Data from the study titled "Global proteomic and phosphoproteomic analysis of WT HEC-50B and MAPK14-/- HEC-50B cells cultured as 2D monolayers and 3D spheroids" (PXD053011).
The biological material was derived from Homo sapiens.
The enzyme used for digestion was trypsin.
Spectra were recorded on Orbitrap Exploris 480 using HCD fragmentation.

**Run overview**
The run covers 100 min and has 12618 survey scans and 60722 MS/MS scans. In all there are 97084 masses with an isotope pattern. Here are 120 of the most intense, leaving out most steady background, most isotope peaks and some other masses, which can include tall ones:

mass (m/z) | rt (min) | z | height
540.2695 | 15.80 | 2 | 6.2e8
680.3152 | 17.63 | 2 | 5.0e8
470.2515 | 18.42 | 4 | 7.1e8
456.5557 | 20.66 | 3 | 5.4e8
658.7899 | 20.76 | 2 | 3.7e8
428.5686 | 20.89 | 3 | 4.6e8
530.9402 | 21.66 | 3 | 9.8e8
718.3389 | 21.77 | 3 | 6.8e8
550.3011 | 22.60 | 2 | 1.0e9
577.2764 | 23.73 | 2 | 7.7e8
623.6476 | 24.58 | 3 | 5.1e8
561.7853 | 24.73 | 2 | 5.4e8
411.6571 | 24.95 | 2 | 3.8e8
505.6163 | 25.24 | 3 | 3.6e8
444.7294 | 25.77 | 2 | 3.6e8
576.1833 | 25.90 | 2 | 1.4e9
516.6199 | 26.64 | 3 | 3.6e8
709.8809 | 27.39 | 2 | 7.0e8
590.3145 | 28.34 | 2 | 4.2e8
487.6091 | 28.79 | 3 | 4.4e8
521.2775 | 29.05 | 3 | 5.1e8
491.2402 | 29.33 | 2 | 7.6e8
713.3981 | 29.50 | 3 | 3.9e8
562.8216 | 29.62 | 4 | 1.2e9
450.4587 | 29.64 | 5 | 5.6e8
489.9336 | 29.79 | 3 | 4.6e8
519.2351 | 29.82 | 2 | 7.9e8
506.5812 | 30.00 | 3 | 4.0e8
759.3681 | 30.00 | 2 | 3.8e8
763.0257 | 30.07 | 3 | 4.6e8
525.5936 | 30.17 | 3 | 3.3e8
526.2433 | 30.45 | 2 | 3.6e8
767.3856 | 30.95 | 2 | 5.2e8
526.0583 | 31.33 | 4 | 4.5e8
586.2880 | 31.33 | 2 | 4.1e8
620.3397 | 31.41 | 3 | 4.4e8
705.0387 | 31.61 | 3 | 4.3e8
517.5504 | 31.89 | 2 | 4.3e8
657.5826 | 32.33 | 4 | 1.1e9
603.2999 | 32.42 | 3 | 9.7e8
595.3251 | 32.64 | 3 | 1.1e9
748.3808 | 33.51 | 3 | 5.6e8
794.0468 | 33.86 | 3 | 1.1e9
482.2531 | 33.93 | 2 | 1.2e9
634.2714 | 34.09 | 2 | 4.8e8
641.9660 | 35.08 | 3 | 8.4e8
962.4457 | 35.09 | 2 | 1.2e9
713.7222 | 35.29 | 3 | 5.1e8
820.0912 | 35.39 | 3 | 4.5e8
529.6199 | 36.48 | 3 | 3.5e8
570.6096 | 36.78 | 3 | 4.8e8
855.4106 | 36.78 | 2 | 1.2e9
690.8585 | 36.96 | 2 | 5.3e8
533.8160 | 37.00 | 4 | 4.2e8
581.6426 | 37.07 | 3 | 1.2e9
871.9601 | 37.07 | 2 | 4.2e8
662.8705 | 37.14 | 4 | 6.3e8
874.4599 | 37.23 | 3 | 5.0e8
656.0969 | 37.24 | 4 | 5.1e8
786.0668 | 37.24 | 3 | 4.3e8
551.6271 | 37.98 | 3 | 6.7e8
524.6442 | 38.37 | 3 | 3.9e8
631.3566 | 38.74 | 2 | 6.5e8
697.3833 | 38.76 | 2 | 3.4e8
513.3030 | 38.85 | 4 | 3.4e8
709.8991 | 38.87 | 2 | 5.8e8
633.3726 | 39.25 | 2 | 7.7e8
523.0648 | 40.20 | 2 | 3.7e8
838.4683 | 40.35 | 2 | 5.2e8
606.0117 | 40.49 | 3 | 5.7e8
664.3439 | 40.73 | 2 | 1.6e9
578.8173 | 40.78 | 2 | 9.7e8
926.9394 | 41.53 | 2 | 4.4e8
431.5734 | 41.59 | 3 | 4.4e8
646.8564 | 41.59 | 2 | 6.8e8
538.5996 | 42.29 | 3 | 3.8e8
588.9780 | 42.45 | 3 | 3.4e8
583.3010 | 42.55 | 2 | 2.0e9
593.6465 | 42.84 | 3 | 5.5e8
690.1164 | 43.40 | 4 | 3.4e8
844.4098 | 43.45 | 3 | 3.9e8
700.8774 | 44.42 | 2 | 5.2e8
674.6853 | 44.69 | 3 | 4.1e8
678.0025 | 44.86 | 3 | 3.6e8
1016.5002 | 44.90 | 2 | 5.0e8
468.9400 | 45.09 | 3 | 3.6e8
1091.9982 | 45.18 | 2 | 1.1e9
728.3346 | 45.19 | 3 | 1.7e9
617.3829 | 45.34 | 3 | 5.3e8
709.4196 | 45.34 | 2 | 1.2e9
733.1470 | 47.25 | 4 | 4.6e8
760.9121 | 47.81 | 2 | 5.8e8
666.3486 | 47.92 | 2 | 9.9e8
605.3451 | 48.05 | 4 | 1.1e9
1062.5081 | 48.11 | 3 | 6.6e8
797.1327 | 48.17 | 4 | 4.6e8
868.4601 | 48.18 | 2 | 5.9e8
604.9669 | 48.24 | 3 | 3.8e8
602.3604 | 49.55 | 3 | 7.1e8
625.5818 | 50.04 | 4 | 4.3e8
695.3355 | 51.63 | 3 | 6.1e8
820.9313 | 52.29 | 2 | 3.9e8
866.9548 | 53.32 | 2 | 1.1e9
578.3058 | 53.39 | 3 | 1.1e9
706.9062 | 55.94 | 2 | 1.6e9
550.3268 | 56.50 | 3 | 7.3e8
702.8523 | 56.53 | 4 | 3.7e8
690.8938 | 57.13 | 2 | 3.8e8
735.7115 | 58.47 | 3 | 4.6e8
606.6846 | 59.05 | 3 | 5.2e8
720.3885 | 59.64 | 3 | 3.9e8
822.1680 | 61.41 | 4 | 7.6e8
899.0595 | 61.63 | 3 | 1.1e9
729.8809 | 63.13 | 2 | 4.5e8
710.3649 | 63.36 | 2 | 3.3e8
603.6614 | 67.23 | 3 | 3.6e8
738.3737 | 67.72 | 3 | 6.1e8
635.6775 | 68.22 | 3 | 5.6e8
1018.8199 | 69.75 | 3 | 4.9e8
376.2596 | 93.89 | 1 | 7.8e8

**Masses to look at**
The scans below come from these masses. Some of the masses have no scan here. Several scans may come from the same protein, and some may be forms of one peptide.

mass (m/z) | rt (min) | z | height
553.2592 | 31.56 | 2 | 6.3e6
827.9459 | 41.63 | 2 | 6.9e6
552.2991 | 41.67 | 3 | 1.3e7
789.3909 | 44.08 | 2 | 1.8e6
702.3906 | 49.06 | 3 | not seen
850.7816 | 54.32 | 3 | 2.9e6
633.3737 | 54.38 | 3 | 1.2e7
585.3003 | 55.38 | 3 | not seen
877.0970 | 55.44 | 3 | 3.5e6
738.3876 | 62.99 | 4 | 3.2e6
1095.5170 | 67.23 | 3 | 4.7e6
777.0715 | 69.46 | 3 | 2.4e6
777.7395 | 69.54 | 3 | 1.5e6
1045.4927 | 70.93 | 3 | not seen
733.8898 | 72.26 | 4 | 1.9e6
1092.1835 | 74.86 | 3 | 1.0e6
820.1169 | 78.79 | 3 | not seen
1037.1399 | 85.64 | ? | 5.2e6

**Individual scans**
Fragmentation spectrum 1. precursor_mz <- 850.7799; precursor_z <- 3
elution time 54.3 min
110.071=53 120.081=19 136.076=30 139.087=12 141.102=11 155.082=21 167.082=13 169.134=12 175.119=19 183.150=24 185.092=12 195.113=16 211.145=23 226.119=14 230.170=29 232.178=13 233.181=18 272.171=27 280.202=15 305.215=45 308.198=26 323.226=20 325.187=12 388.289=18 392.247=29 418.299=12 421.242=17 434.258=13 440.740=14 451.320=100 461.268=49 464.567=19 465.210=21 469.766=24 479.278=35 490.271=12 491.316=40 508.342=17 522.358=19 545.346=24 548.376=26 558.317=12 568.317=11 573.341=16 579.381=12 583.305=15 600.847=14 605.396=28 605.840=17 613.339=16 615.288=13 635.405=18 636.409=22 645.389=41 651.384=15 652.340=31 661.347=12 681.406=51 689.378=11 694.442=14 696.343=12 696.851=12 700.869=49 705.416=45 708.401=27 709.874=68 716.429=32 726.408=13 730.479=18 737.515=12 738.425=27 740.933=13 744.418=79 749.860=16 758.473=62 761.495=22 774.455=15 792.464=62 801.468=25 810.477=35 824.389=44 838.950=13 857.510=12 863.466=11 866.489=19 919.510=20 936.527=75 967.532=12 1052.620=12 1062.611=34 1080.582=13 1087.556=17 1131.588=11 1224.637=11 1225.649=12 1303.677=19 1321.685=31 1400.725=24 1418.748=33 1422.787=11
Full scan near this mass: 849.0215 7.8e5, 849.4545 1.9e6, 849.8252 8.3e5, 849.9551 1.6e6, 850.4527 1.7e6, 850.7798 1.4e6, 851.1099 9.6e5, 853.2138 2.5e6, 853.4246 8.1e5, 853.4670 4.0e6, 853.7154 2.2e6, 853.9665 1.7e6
Suggested sequence: [TMTpro]-SS[Phospho]PPAPPLPPGSGSPGTPQALPR as its M+1 isotope, probability 95%
Fragment matches: 175.119 y1 | 272.171 y2 | 681.406 y6 | 936.527 y9 | 1080.582 y11 | 1224.637 y13 | 1321.685 y14 | 661.347 y14^2+ | 1418.748 y15 | 709.874 y15^2+ | 863.466 y18^2+ | 392.247 b1 | 824.389 b5 | 1131.588 b8 | 919.510 y9-17 | 1303.677 y14-18 | 652.340 y14-18^2+ | 1400.725 y15-18 | 700.869 y15-18^2+ | 461.268 b2-98 | 558.317 b3-98 | 726.408 b5-98 | 308.198 int PPL | 573.341 int PPAPPL | 305.215 cleaved tag | 1225.649 y13 isotope

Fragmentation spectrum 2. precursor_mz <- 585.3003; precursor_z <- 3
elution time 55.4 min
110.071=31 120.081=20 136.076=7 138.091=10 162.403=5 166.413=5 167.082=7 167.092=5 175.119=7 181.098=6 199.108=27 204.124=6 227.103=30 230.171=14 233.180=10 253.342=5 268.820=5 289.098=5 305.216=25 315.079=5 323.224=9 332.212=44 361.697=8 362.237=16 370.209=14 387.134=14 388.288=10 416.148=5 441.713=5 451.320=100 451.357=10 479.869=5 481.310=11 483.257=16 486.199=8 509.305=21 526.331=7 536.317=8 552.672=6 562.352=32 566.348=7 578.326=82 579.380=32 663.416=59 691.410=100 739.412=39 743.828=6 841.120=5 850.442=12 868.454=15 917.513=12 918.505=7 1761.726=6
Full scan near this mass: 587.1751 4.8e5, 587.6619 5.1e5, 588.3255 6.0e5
Suggested sequence: [TMTpro]-GFS[Phospho]IPEC[Carbamidomethyl]QK[TMTpro], probability 99%
Fragment matches: 451.320 y1 | 579.380 y2 | 739.412 y3 | 370.209 y3^2+ | 868.454 y4 | 483.257 y5^2+ | 362.237 b1 | 509.305 b2 | 562.352 y2-17 | 361.697 y3-17^2+ | 850.442 y4-18 | 578.326 b3-98 | 691.410 b4-98 | 917.513 b6-98 | 481.310 a2 | 199.108 int PE-28 | 227.103 int PE | 289.098 int C[Carbamidomethyl]Q | 387.134 int PEC[Carbamidomethyl] | 120.081 imm(F) | 305.216 cleaved tag

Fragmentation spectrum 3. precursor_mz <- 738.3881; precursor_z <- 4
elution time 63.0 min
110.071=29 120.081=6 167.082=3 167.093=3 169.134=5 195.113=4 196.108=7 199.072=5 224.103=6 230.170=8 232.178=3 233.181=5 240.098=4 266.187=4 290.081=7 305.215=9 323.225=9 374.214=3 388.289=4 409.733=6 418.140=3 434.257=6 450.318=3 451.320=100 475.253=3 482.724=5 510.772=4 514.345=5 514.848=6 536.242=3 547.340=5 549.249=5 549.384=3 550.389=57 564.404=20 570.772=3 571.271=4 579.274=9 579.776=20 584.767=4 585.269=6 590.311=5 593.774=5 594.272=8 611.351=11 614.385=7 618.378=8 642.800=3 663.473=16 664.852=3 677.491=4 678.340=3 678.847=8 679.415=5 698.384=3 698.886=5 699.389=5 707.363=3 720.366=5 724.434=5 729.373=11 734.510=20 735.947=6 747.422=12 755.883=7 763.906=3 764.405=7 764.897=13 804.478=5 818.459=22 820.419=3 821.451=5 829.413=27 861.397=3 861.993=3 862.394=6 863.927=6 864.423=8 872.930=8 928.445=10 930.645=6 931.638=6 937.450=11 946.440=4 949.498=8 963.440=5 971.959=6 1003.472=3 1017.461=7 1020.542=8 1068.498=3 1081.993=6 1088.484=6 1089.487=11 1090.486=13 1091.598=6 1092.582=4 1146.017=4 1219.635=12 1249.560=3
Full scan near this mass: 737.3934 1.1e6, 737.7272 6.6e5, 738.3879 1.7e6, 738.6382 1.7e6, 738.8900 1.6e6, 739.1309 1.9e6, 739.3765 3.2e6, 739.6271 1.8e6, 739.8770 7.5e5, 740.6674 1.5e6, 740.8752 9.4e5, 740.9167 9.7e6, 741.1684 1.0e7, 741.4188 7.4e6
Suggested sequence: unassigned

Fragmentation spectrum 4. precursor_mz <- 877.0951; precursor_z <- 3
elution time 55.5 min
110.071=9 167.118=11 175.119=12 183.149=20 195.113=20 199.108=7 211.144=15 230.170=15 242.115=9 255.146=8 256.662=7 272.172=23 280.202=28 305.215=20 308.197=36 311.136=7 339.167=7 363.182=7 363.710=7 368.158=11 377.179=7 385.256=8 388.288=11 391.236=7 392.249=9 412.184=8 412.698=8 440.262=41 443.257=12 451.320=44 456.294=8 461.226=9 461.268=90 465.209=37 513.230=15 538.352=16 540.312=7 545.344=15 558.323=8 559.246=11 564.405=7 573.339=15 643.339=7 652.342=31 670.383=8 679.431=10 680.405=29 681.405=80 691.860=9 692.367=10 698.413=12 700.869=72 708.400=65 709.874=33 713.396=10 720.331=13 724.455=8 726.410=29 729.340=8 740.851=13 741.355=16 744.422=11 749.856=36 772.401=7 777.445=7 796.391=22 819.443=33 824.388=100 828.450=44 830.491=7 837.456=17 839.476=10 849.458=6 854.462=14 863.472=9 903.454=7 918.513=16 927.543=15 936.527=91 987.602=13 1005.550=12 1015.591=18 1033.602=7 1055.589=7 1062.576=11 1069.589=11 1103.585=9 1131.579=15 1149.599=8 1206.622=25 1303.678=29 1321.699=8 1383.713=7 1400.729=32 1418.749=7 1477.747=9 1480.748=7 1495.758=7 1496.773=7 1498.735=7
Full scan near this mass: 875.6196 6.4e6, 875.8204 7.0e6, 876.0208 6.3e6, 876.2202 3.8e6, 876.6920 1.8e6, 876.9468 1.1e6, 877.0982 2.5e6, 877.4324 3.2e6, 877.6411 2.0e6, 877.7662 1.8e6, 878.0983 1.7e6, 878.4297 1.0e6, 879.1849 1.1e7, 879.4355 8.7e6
Suggested sequence: [TMTpro]-SS[Phospho]PPAPPLPPGSGS[Phospho]PGTPQALPR, probability 95%
Fragment matches: 175.119 y1 | 272.172 y2 | 385.256 y3 | 456.294 y4 | 681.405 y6 | 839.476 y8 | 936.527 y9 | 749.856 y15^2+ | 903.454 y18^2+ | 392.249 b1 | 559.246 b2 | 824.388 b5 | 1131.579 b8 | 255.146 y2-17 | 918.513 y9-18 | 1005.550 y10-98 | 1062.576 y11-98 | 1149.599 y12-98 | 1206.622 y13-98 | 1303.678 y14-98 | 652.342 y14-98^2+ | 1400.729 y15-98 | 700.869 y15-98^2+ | 740.851 y15-18^2+ | 854.462 y18-98^2+ | 461.268 b2-98 | 558.323 b3-98 | 726.410 b5-98 | 1033.602 b8-98 | 796.391 a5 | 1103.585 a8 | 167.118 int PP-28 | 183.149 int PL-28 | 195.113 int PP | 199.108 int TP | 211.144 int PL | 242.115 int PGS | 308.197 int PPL | 339.167 int PPGS | 573.339 int PPAPPL | 305.215 cleaved tag | 741.355 y15-18^2+ isotope

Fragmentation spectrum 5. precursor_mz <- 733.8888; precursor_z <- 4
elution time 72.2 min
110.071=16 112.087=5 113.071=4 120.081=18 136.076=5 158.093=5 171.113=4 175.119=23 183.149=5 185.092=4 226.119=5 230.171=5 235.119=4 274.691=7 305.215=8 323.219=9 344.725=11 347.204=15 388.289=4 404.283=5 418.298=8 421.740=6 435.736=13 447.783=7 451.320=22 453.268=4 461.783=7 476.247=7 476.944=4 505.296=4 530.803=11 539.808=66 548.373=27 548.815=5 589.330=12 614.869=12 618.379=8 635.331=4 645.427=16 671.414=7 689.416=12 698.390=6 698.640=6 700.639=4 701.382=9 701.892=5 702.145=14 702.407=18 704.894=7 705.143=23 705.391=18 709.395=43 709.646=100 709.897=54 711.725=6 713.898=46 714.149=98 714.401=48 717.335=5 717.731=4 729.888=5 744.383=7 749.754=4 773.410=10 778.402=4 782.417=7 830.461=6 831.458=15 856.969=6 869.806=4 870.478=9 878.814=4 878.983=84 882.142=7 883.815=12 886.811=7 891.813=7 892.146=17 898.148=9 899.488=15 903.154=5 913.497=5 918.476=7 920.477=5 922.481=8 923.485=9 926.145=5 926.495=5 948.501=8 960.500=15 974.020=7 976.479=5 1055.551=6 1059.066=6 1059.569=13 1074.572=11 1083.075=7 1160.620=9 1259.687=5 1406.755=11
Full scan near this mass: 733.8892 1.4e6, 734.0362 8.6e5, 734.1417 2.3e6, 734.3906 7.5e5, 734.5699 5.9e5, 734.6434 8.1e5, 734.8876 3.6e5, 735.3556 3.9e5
Suggested sequence: [TMTpro]-VQRPHSS[Phospho]PPRFVTVEELLETAR, probability 99%
Fragment matches: 175.119 y1 | 347.204 y3 | 476.247 y4 | 589.330 y5 | 831.458 y7 | 960.500 y8 | 1059.569 y9 | 1160.620 y10 | 1259.687 y11 | 1406.755 y12 | 830.461 y14^2+ | 878.983 y15^2+ | 404.283 b1 | 344.725 b3^2+ | 461.783 b5^2+ | 505.296 b6^2+ | 744.383 b16^3+ | 158.093 y1-17 | 773.410 y13-17^2+ | 870.478 y15-17^2+ | 913.497 y16-98^2+ | 671.414 b3-17 | 453.268 b5-17^2+ | 539.808 b7-98^2+ | 709.395 p-98^4+ | 110.071 imm(H) | 112.087 imm(R-17) | 120.081 imm(F) | 305.215 cleaved tag | 709.646 p-98^4+ isotope | 709.897 p-98^4+ 2nd isotope

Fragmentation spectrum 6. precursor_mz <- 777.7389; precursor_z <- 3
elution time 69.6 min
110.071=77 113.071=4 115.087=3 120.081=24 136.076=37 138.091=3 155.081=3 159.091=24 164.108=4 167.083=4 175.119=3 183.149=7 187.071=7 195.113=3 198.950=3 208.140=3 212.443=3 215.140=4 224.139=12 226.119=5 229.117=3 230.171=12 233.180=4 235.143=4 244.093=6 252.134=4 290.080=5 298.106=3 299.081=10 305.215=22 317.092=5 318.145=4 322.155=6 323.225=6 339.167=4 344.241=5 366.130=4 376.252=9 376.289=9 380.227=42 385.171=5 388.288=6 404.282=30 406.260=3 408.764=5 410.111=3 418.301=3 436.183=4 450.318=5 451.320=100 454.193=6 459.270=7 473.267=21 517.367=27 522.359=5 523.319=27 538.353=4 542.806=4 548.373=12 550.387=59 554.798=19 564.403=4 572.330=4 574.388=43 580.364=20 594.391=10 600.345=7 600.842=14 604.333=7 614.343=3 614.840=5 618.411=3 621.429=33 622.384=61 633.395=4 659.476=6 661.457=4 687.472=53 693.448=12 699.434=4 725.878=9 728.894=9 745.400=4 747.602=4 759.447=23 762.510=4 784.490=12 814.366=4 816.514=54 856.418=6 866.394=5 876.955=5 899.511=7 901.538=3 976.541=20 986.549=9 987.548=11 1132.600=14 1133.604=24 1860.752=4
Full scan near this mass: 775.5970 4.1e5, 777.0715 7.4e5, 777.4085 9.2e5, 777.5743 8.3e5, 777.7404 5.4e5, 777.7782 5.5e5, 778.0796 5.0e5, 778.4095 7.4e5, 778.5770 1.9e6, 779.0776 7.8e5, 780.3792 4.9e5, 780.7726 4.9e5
Suggested sequence: [TMTpro]-VIGIEC[Carbamidomethyl]SS[Phospho]ISDYAVK[TMTpro] as its M+2 isotope, probability 60%; [TMTpro]-VIGIEC[Carbamidomethyl]S[Phospho]SISDYAVK[TMTpro] as its M+2 isotope, probability 35%
Fragment matches for the leading candidate: 451.320 y1 | 550.387 y2 | 621.429 y3 | 784.490 y4 | 899.511 y5 | 986.549 y6 | 404.282 b1 | 517.367 b2 | 574.388 b3 | 687.472 b4 | 816.514 b5 | 976.541 b6 | 1132.600 b8-98 | 376.289 a1 | 659.476 a4 | 366.130 int SDY | 136.076 imm(Y) | 305.215 cleaved tag | 987.548 y6 isotope | 1133.604 b8-98 isotope

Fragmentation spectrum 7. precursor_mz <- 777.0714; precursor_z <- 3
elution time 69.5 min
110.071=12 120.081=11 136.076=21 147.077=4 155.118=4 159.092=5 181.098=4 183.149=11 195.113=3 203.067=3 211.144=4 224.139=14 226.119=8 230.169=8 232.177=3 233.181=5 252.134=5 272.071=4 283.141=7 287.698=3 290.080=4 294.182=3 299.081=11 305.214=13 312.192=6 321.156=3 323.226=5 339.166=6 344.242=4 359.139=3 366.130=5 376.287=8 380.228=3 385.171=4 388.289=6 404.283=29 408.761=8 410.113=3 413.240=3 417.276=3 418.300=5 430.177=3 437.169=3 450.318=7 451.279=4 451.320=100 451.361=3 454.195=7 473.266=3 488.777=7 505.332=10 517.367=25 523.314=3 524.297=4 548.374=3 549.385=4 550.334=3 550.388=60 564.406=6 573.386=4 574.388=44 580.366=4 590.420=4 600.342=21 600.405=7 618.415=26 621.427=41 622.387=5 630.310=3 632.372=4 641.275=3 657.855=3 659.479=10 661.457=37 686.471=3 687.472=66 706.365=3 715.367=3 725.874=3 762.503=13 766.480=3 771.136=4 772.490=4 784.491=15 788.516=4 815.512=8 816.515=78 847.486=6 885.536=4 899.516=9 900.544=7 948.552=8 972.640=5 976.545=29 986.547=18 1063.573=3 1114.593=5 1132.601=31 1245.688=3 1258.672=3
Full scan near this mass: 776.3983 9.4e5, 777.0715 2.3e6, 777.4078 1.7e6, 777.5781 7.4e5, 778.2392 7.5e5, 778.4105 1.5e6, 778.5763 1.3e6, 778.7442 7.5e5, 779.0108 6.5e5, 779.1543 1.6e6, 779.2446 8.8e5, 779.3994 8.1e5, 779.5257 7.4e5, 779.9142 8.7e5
Suggested sequence: [TMTpro]-VIGIEC[Carbamidomethyl]SS[Phospho]ISDYAVK[TMTpro], probability 90%; [TMTpro]-VIGIEC[Carbamidomethyl]S[Phospho]SISDYAVK[TMTpro], probability 5%
Fragment matches for the leading candidate: 451.320 y1 | 550.388 y2 | 621.427 y3 | 784.491 y4 | 899.516 y5 | 986.547 y6 | 404.283 b1 | 517.367 b2 | 574.388 b3 | 687.472 b4 | 816.515 b5 | 976.545 b6 | 1063.573 b7 | 766.480 y4-18 | 1132.601 b8-98 | 1245.688 b9-98 | 376.287 a1 | 659.479 a4 | 788.516 a5 | 948.552 a6 | 203.067 int SD | 272.071 int EC[Carbamidomethyl]-18 | 290.080 int EC[Carbamidomethyl] | 366.130 int SDY | 413.240 int IGIE | 437.169 int SDYA | 136.076 imm(Y) | 305.214 cleaved tag

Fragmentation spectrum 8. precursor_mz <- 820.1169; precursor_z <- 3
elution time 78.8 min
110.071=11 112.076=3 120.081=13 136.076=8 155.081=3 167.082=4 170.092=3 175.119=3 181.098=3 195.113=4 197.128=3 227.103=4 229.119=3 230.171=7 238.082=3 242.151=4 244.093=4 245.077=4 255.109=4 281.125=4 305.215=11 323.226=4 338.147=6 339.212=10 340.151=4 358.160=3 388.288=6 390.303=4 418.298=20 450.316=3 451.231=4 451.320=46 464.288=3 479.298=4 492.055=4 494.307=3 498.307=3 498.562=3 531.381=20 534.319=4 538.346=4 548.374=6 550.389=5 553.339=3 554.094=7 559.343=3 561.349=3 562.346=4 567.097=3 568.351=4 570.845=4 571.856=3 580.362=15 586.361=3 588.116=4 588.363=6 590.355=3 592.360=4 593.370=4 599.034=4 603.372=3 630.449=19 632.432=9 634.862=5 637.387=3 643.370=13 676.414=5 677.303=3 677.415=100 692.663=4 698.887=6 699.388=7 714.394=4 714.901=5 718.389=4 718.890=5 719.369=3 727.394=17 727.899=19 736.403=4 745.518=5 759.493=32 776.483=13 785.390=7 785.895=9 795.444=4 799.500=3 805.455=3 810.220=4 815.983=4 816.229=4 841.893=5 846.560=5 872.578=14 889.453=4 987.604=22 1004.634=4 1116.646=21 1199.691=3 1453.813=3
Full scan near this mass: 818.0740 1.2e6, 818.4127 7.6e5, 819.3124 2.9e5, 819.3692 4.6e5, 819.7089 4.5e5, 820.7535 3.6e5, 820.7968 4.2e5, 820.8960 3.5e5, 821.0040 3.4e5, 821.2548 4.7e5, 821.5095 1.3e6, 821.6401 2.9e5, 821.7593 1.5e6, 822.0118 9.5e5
Suggested sequence: [TMTpro]-ILVELDETS[Phospho]QGLVPEK[TMTpro], probability 70%; [TMTpro]-ILVELDET[Phospho]SQGLVPEK[TMTpro], probability 30%
Fragment matches for the leading candidate: 451.320 y1 | 580.362 y2 | 677.415 y3 | 339.212 y3^2+ | 776.483 y4 | 418.298 b1 | 531.381 b2 | 630.449 b3 | 759.493 b4 | 872.578 b5 | 987.604 b6 | 1116.646 b7 | 562.346 y2-18 | 1199.691 b8-18 | 390.303 a1 | 197.128 int VP | 227.103 int PE | 229.119 int VE | 245.077 int DE | 340.151 int ELD-18 | 358.160 int ELD | 305.215 cleaved tag

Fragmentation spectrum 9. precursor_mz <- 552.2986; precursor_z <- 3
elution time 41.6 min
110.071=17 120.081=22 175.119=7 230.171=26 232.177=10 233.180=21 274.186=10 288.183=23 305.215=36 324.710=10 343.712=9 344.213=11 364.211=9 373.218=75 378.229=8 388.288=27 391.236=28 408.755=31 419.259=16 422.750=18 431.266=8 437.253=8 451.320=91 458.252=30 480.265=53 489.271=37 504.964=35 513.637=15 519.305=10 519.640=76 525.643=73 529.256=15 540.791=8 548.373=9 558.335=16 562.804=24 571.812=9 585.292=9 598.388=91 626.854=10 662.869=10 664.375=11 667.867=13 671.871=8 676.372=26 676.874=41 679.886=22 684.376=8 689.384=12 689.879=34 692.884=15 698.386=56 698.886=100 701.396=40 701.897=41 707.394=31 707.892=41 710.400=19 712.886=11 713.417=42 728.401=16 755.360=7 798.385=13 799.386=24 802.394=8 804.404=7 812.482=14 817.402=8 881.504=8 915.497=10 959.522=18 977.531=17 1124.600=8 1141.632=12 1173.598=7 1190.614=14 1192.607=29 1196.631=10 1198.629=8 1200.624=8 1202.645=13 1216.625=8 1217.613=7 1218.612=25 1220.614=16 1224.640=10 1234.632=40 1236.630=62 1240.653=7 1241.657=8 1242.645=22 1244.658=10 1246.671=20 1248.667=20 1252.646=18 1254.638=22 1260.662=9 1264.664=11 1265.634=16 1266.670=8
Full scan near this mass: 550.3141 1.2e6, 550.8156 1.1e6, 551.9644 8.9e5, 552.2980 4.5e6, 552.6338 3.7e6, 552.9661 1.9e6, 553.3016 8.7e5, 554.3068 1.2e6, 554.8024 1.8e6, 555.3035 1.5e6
Suggested sequence: [TMTpro]-NRTS[Phospho]VDFK[TMTpro], probability 85%; [TMTpro]-NRT[Phospho]SVDFK[TMTpro], probability 10%
Fragment matches for the leading candidate: 451.320 y1 | 598.388 y2 | 713.417 y3 | 812.482 y4 | 1236.630 y7 | 419.259 b1 | 288.183 b2^2+ | 529.256 b6^2+ | 881.504 y5-98 | 1218.612 y7-18 | 558.335 b2-17 | 373.218 b4-98^2+ | 422.750 b5-98^2+ | 959.522 b6-98 | 480.265 b6-98^2+ | 519.640 p-98^3+ | 120.081 imm(F) | 305.215 cleaved tag

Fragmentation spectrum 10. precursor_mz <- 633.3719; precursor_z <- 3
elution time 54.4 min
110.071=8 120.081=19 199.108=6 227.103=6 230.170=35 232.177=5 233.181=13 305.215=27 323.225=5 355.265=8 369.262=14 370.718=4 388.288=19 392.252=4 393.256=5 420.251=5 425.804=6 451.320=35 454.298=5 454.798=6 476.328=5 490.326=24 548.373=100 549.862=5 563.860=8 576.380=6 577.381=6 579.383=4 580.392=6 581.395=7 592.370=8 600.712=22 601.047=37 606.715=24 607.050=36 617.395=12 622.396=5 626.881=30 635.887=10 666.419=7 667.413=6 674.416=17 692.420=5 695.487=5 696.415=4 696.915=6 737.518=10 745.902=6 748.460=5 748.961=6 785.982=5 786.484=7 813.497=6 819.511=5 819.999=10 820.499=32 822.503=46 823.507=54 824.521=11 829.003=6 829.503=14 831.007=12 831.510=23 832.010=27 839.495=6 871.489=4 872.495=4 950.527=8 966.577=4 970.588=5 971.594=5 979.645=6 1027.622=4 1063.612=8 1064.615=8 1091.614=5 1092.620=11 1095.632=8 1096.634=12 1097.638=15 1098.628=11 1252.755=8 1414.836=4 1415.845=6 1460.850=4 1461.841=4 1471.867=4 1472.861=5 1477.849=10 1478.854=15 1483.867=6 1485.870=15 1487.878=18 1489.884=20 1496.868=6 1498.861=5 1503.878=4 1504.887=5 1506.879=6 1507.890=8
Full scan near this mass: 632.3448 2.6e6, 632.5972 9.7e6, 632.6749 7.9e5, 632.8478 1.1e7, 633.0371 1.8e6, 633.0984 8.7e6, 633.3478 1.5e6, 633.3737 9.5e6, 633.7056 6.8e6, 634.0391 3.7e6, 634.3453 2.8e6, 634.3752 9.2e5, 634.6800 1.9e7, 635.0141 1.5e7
Suggested sequence: [TMTpro]-K[TMTpro]LEFGS[Phospho]PK[TMTpro], probability 99%
Fragment matches: 451.320 y1 | 548.373 y2 | 737.518 b1 | 369.262 b1^2+ | 425.804 b2^2+ | 979.645 b3 | 490.326 b3^2+ | 563.860 b4^2+ | 592.370 b5^2+ | 617.395 y3-98 | 674.416 y4-98 | 950.527 y6-98 | 1063.612 y7-98 | 1252.755 b6-98 | 626.881 b6-98^2+ | 600.712 p-98^3+ | 120.081 imm(F) | 305.215 cleaved tag | 601.047 p-98^3+ isotope | 1064.615 y7-98 isotope

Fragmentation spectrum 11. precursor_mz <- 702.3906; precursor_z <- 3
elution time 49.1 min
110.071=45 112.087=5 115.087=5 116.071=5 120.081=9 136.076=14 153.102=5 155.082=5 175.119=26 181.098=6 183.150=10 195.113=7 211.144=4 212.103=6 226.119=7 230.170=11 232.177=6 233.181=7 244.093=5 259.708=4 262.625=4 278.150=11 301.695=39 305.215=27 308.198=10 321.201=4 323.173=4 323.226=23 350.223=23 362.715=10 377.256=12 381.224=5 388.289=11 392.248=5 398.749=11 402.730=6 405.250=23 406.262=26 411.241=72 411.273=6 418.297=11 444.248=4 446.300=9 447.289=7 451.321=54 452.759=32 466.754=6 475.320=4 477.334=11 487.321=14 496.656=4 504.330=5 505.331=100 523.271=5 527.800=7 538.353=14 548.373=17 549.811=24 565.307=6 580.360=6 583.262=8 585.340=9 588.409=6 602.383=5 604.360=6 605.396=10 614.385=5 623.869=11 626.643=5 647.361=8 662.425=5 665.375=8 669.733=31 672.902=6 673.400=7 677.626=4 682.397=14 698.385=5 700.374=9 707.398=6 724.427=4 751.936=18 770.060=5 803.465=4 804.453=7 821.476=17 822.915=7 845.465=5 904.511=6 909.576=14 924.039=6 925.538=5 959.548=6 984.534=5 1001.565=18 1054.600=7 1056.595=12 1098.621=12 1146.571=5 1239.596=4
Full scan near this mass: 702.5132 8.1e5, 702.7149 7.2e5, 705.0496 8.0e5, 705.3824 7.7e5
Suggested sequence: [TMTpro]-TVPPPLPPT[Phospho]PPQPARR, probability 99%
Fragment matches: 175.119 y1 | 724.427 y6 | 362.715 y6^2+ | 821.476 y7 | 411.241 y7^2+ | 406.262 b1 | 505.331 b2 | 602.383 b3 | 909.576 b6 | 707.398 y6-17 | 804.453 y7-17 | 402.730 y7-17^2+ | 904.511 y8-98 | 452.759 y8-98^2+ | 1001.565 y9-98 | 1098.621 y10-98 | 549.811 y10-98^2+ | 751.936 y14-98^2+ | 487.321 b2-18 | 477.334 a2 | 669.733 p-98^3+ | 308.198 int PPL | 323.173 int PPQ | 405.250 int PPPL | 647.361 int PPQPAR | 112.087 imm(R-17) | 305.215 cleaved tag

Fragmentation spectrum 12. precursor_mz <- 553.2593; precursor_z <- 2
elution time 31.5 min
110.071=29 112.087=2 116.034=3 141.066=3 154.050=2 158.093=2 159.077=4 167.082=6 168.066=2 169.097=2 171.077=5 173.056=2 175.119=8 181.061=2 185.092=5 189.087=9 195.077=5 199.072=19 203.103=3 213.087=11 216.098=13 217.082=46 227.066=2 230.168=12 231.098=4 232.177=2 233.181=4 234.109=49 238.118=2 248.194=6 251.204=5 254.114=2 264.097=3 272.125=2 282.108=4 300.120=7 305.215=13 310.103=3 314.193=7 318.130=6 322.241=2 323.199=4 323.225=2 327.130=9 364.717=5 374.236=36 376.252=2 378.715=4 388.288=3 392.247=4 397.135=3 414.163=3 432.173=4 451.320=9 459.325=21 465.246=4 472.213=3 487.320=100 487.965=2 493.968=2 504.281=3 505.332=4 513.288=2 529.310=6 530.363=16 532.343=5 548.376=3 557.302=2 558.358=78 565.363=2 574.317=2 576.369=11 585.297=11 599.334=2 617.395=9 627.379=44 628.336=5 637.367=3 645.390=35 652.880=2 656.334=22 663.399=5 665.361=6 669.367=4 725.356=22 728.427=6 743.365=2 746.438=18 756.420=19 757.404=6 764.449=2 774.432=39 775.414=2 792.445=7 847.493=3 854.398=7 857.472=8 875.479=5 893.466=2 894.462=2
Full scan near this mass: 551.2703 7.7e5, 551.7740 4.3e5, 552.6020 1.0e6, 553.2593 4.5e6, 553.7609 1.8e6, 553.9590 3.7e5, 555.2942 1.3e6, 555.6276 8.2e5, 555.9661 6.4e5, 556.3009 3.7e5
Suggested sequence: [TMTpro]-S[Phospho]LASETN, probability 99%
Fragment matches: 234.109 y2 | 472.213 b1 | 585.297 b2 | 656.334 b3 | 743.365 b4 | 116.034 y1-17 | 216.098 y2-18 | 217.082 y2-17 | 432.173 y4-18 | 487.320 b2-98 | 558.358 b3-98 | 645.390 b4-98 | 725.356 b4-18 | 774.432 b5-98 | 854.398 b5-18 | 875.479 b6-98 | 557.302 a2 | 628.336 a3 | 141.066 int AS-18 | 159.077 int AS | 203.103 int ET-28 | 213.087 int ET-18 | 231.098 int ET | 300.120 int SET-18 | 318.130 int SET | 305.215 cleaved tag

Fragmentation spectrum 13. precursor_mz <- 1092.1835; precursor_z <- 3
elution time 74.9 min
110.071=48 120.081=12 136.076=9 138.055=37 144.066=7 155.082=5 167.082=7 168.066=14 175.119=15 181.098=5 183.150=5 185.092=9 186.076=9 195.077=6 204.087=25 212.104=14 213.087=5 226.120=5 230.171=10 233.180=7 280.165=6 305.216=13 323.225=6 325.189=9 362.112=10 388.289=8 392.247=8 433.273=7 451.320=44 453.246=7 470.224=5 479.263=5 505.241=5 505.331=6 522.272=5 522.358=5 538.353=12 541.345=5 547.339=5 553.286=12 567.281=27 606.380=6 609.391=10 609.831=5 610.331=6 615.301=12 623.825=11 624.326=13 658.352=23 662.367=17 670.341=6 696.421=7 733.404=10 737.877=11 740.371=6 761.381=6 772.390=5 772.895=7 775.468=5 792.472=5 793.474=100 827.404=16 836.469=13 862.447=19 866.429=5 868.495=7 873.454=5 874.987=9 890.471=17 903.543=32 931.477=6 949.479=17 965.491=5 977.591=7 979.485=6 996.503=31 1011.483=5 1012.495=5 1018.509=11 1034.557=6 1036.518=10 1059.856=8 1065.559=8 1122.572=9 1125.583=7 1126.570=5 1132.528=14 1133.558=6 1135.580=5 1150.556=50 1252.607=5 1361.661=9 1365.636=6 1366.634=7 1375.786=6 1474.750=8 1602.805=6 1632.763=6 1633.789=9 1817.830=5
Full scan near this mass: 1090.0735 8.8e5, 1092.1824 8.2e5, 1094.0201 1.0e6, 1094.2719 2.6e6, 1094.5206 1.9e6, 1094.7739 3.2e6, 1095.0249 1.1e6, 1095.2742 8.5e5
Suggested sequence: [TMTpro]-SLTTEC[Carbamidomethyl]HLLDS[Phospho]PGLNC[Carbamidomethyl]SNPFTQLER as its M+1 isotope, probability 98%
Fragment matches: 175.119 y1 | 890.471 y7 | 1365.636 y11 | 1632.763 y14 | 392.247 b1 | 505.331 b2 | 606.380 b3 | 836.469 b5 | 996.503 b6 | 1133.558 b7 | 567.281 b7^2+ | 623.825 b8^2+ | 1474.750 b10 | 737.877 b10^2+ | 873.454 y7-17 | 772.390 b11-98^2+ | 362.112 int NC[Carbamidomethyl]S | 479.263 int HLLD | 110.071 imm(H) | 120.081 imm(F) | 305.216 cleaved tag | 624.326 b8^2+ isotope | 772.895 b11-98^2+ isotope | 1366.634 y11 isotope

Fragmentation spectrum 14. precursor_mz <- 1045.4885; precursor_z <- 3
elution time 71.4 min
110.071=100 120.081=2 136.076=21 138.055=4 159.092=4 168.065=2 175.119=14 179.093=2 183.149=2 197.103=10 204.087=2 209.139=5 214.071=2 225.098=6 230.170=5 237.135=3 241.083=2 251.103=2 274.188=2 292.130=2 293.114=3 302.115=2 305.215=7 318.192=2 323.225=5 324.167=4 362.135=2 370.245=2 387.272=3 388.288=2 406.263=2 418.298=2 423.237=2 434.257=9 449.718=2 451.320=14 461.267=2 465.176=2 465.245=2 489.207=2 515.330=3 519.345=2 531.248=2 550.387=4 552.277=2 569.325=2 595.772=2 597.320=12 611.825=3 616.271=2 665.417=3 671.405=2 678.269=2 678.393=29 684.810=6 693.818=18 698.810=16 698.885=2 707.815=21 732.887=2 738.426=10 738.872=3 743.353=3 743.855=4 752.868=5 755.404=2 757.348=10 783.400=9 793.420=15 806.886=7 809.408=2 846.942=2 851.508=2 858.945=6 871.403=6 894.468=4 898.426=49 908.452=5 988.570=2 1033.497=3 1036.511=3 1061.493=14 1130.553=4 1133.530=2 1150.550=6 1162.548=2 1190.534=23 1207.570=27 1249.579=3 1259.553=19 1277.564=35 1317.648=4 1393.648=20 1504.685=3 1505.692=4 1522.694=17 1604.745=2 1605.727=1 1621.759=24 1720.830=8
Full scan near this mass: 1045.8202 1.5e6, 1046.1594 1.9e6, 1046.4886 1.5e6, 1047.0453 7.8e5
Suggested sequence: [TMTpro]-EYWDYESHVVEWGNQDDYQLVR, probability 99%
Fragment matches: 175.119 y1 | 274.188 y2 | 387.272 y3 | 515.330 y4 | 678.393 y5 | 793.420 y6 | 908.452 y7 | 1036.511 y8 | 1150.550 y9 | 1207.570 y10 | 1393.648 y11 | 1522.694 y12 | 1621.759 y13 | 1720.830 y14 | 434.257 b1 | 597.320 b2 | 783.400 b3 | 898.426 b4 | 1061.493 b5 | 1190.534 b6 | 1277.564 b7 | 707.815 b8^2+ | 757.348 b9^2+ | 806.886 b10^2+ | 871.403 b11^2+ | 370.245 y3-17 | 1133.530 y9-17 | 595.772 y10-17^2+ | 1504.685 y12-18 | 1604.745 y13-17 | 1259.553 b7-18 | 698.810 b8-18^2+ | 406.263 a1 | 569.325 a2 | 755.404 a3 | 1033.497 a5 | 197.103 int SH-28 | 209.139 int HV-28 | 225.098 int SH | 237.135 int HV | 292.130 int YQ | 293.114 int YE | 302.115 int WD | 324.167 int SHV | 423.237 int SHVV | 465.176 int YWD | 465.245 int HVVE | 110.071 imm(H) | 136.076 imm(Y) | 159.092 imm(W) | 305.215 cleaved tag | 1505.692 y12-18 isotope

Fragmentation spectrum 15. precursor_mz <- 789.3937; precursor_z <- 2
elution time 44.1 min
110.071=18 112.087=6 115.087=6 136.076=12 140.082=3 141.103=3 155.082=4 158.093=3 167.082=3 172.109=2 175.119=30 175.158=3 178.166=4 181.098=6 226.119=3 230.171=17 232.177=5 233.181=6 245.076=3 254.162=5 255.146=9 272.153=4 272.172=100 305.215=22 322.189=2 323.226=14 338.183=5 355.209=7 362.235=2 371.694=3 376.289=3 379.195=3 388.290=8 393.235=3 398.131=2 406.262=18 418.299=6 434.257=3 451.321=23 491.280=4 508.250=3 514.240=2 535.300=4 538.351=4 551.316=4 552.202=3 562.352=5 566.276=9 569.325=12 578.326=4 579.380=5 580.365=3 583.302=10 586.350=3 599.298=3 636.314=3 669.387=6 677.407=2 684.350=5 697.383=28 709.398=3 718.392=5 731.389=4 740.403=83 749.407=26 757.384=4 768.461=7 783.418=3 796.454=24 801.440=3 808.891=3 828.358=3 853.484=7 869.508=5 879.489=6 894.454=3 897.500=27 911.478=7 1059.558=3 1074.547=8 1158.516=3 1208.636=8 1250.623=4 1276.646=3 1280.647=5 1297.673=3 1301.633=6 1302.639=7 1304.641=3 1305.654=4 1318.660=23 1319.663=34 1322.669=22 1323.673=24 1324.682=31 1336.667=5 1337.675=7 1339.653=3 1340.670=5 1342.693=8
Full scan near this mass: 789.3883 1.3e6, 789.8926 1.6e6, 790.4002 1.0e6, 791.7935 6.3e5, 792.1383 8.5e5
Suggested sequence: [TMTpro]-TYQVTPMT[Phospho]PR, probability 99%
Fragment matches: 175.119 y1 | 272.172 y2 | 406.262 b1 | 569.325 b2 | 697.383 b3 | 796.454 b4 | 897.500 b5 | 158.093 y1-17 | 254.162 y2-18 | 255.146 y2-17 | 355.209 y3-98 | 583.302 y5-98 | 684.350 y6-98 | 783.418 y7-98 | 911.478 y8-98 | 1074.547 y9-98 | 551.316 b2-18 | 879.489 b5-18 | 1208.636 b8-98 | 669.387 a3 | 768.461 a4 | 869.508 a5 | 740.403 p-98^2+ | 112.087 imm(R-17) | 136.076 imm(Y) | 305.215 cleaved tag

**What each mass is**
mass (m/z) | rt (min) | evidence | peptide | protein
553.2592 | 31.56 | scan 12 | [TMTpro]-S[Phospho]LASETN | SH3BP1
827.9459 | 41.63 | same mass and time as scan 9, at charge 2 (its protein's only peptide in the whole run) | [TMTpro]-NRTS[Phospho]VDFK[TMTpro] (site uncertain) | NT5C2 (rests on one peptide)
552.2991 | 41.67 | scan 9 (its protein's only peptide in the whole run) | [TMTpro]-NRTS[Phospho]VDFK[TMTpro] (site uncertain) | NT5C2 (rests on one peptide)
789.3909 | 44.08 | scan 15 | [TMTpro]-TYQVTPMT[Phospho]PR | DLGAP5
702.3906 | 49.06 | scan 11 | [TMTpro]-TVPPPLPPT[Phospho]PPQPARR | SH3BP1
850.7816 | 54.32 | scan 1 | [TMTpro]-SS[Phospho]PPAPPLPPGSGSPGTPQALPR as its M+1 isotope | SH3BP1
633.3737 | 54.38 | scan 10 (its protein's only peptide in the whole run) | [TMTpro]-K[TMTpro]LEFGS[Phospho]PK[TMTpro] | SSH1 (rests on one peptide)
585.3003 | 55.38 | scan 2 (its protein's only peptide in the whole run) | [TMTpro]-GFS[Phospho]IPEC[Carbamidomethyl]QK[TMTpro] | CS (rests on one peptide)
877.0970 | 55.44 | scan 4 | [TMTpro]-SS[Phospho]PPAPPLPPGSGS[Phospho]PGTPQALPR | SH3BP1
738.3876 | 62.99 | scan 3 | not assigned | -
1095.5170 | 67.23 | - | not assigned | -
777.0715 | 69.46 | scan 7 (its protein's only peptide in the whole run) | [TMTpro]-VIGIEC[Carbamidomethyl]SS[Phospho]ISDYAVK[TMTpro] (site uncertain) | PRMT1 (rests on one peptide)
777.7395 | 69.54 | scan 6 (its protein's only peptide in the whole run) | [TMTpro]-VIGIEC[Carbamidomethyl]SS[Phospho]ISDYAVK[TMTpro] as its M+2 isotope (site uncertain) | PRMT1 (rests on one peptide)
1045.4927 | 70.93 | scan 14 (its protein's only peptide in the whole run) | [TMTpro]-EYWDYESHVVEWGNQDDYQLVR | CSNK2A1 (or a close relative) (rests on one peptide)
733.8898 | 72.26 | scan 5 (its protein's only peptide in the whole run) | [TMTpro]-VQRPHSS[Phospho]PPRFVTVEELLETAR | TCP11L1 (rests on one peptide)
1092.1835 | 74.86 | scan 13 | [TMTpro]-SLTTEC[Carbamidomethyl]HLLDS[Phospho]PGLNC[Carbamidomethyl]SNPFTQLER as its M+1 isotope | DLGAP5
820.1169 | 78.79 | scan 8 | [TMTpro]-ILVELDETS[Phospho]QGLVPEK[TMTpro] (site uncertain) | DLGAP5
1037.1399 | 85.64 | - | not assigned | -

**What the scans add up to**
- Scans 1, 4, 11 and 12: 3 peptides of SH3 domain-binding protein 1 (SH3BP1, Q9Y3L3). These scans cover residues 585-607, 618-633 and 695-701 of its 701 residues.
- Scans 8, 13 and 15: 3 peptides of Disks large-associated protein 5 (DLGAP5, Q15398). These scans cover residues 59-74, 322-331 and 796-820 of its 846 residues.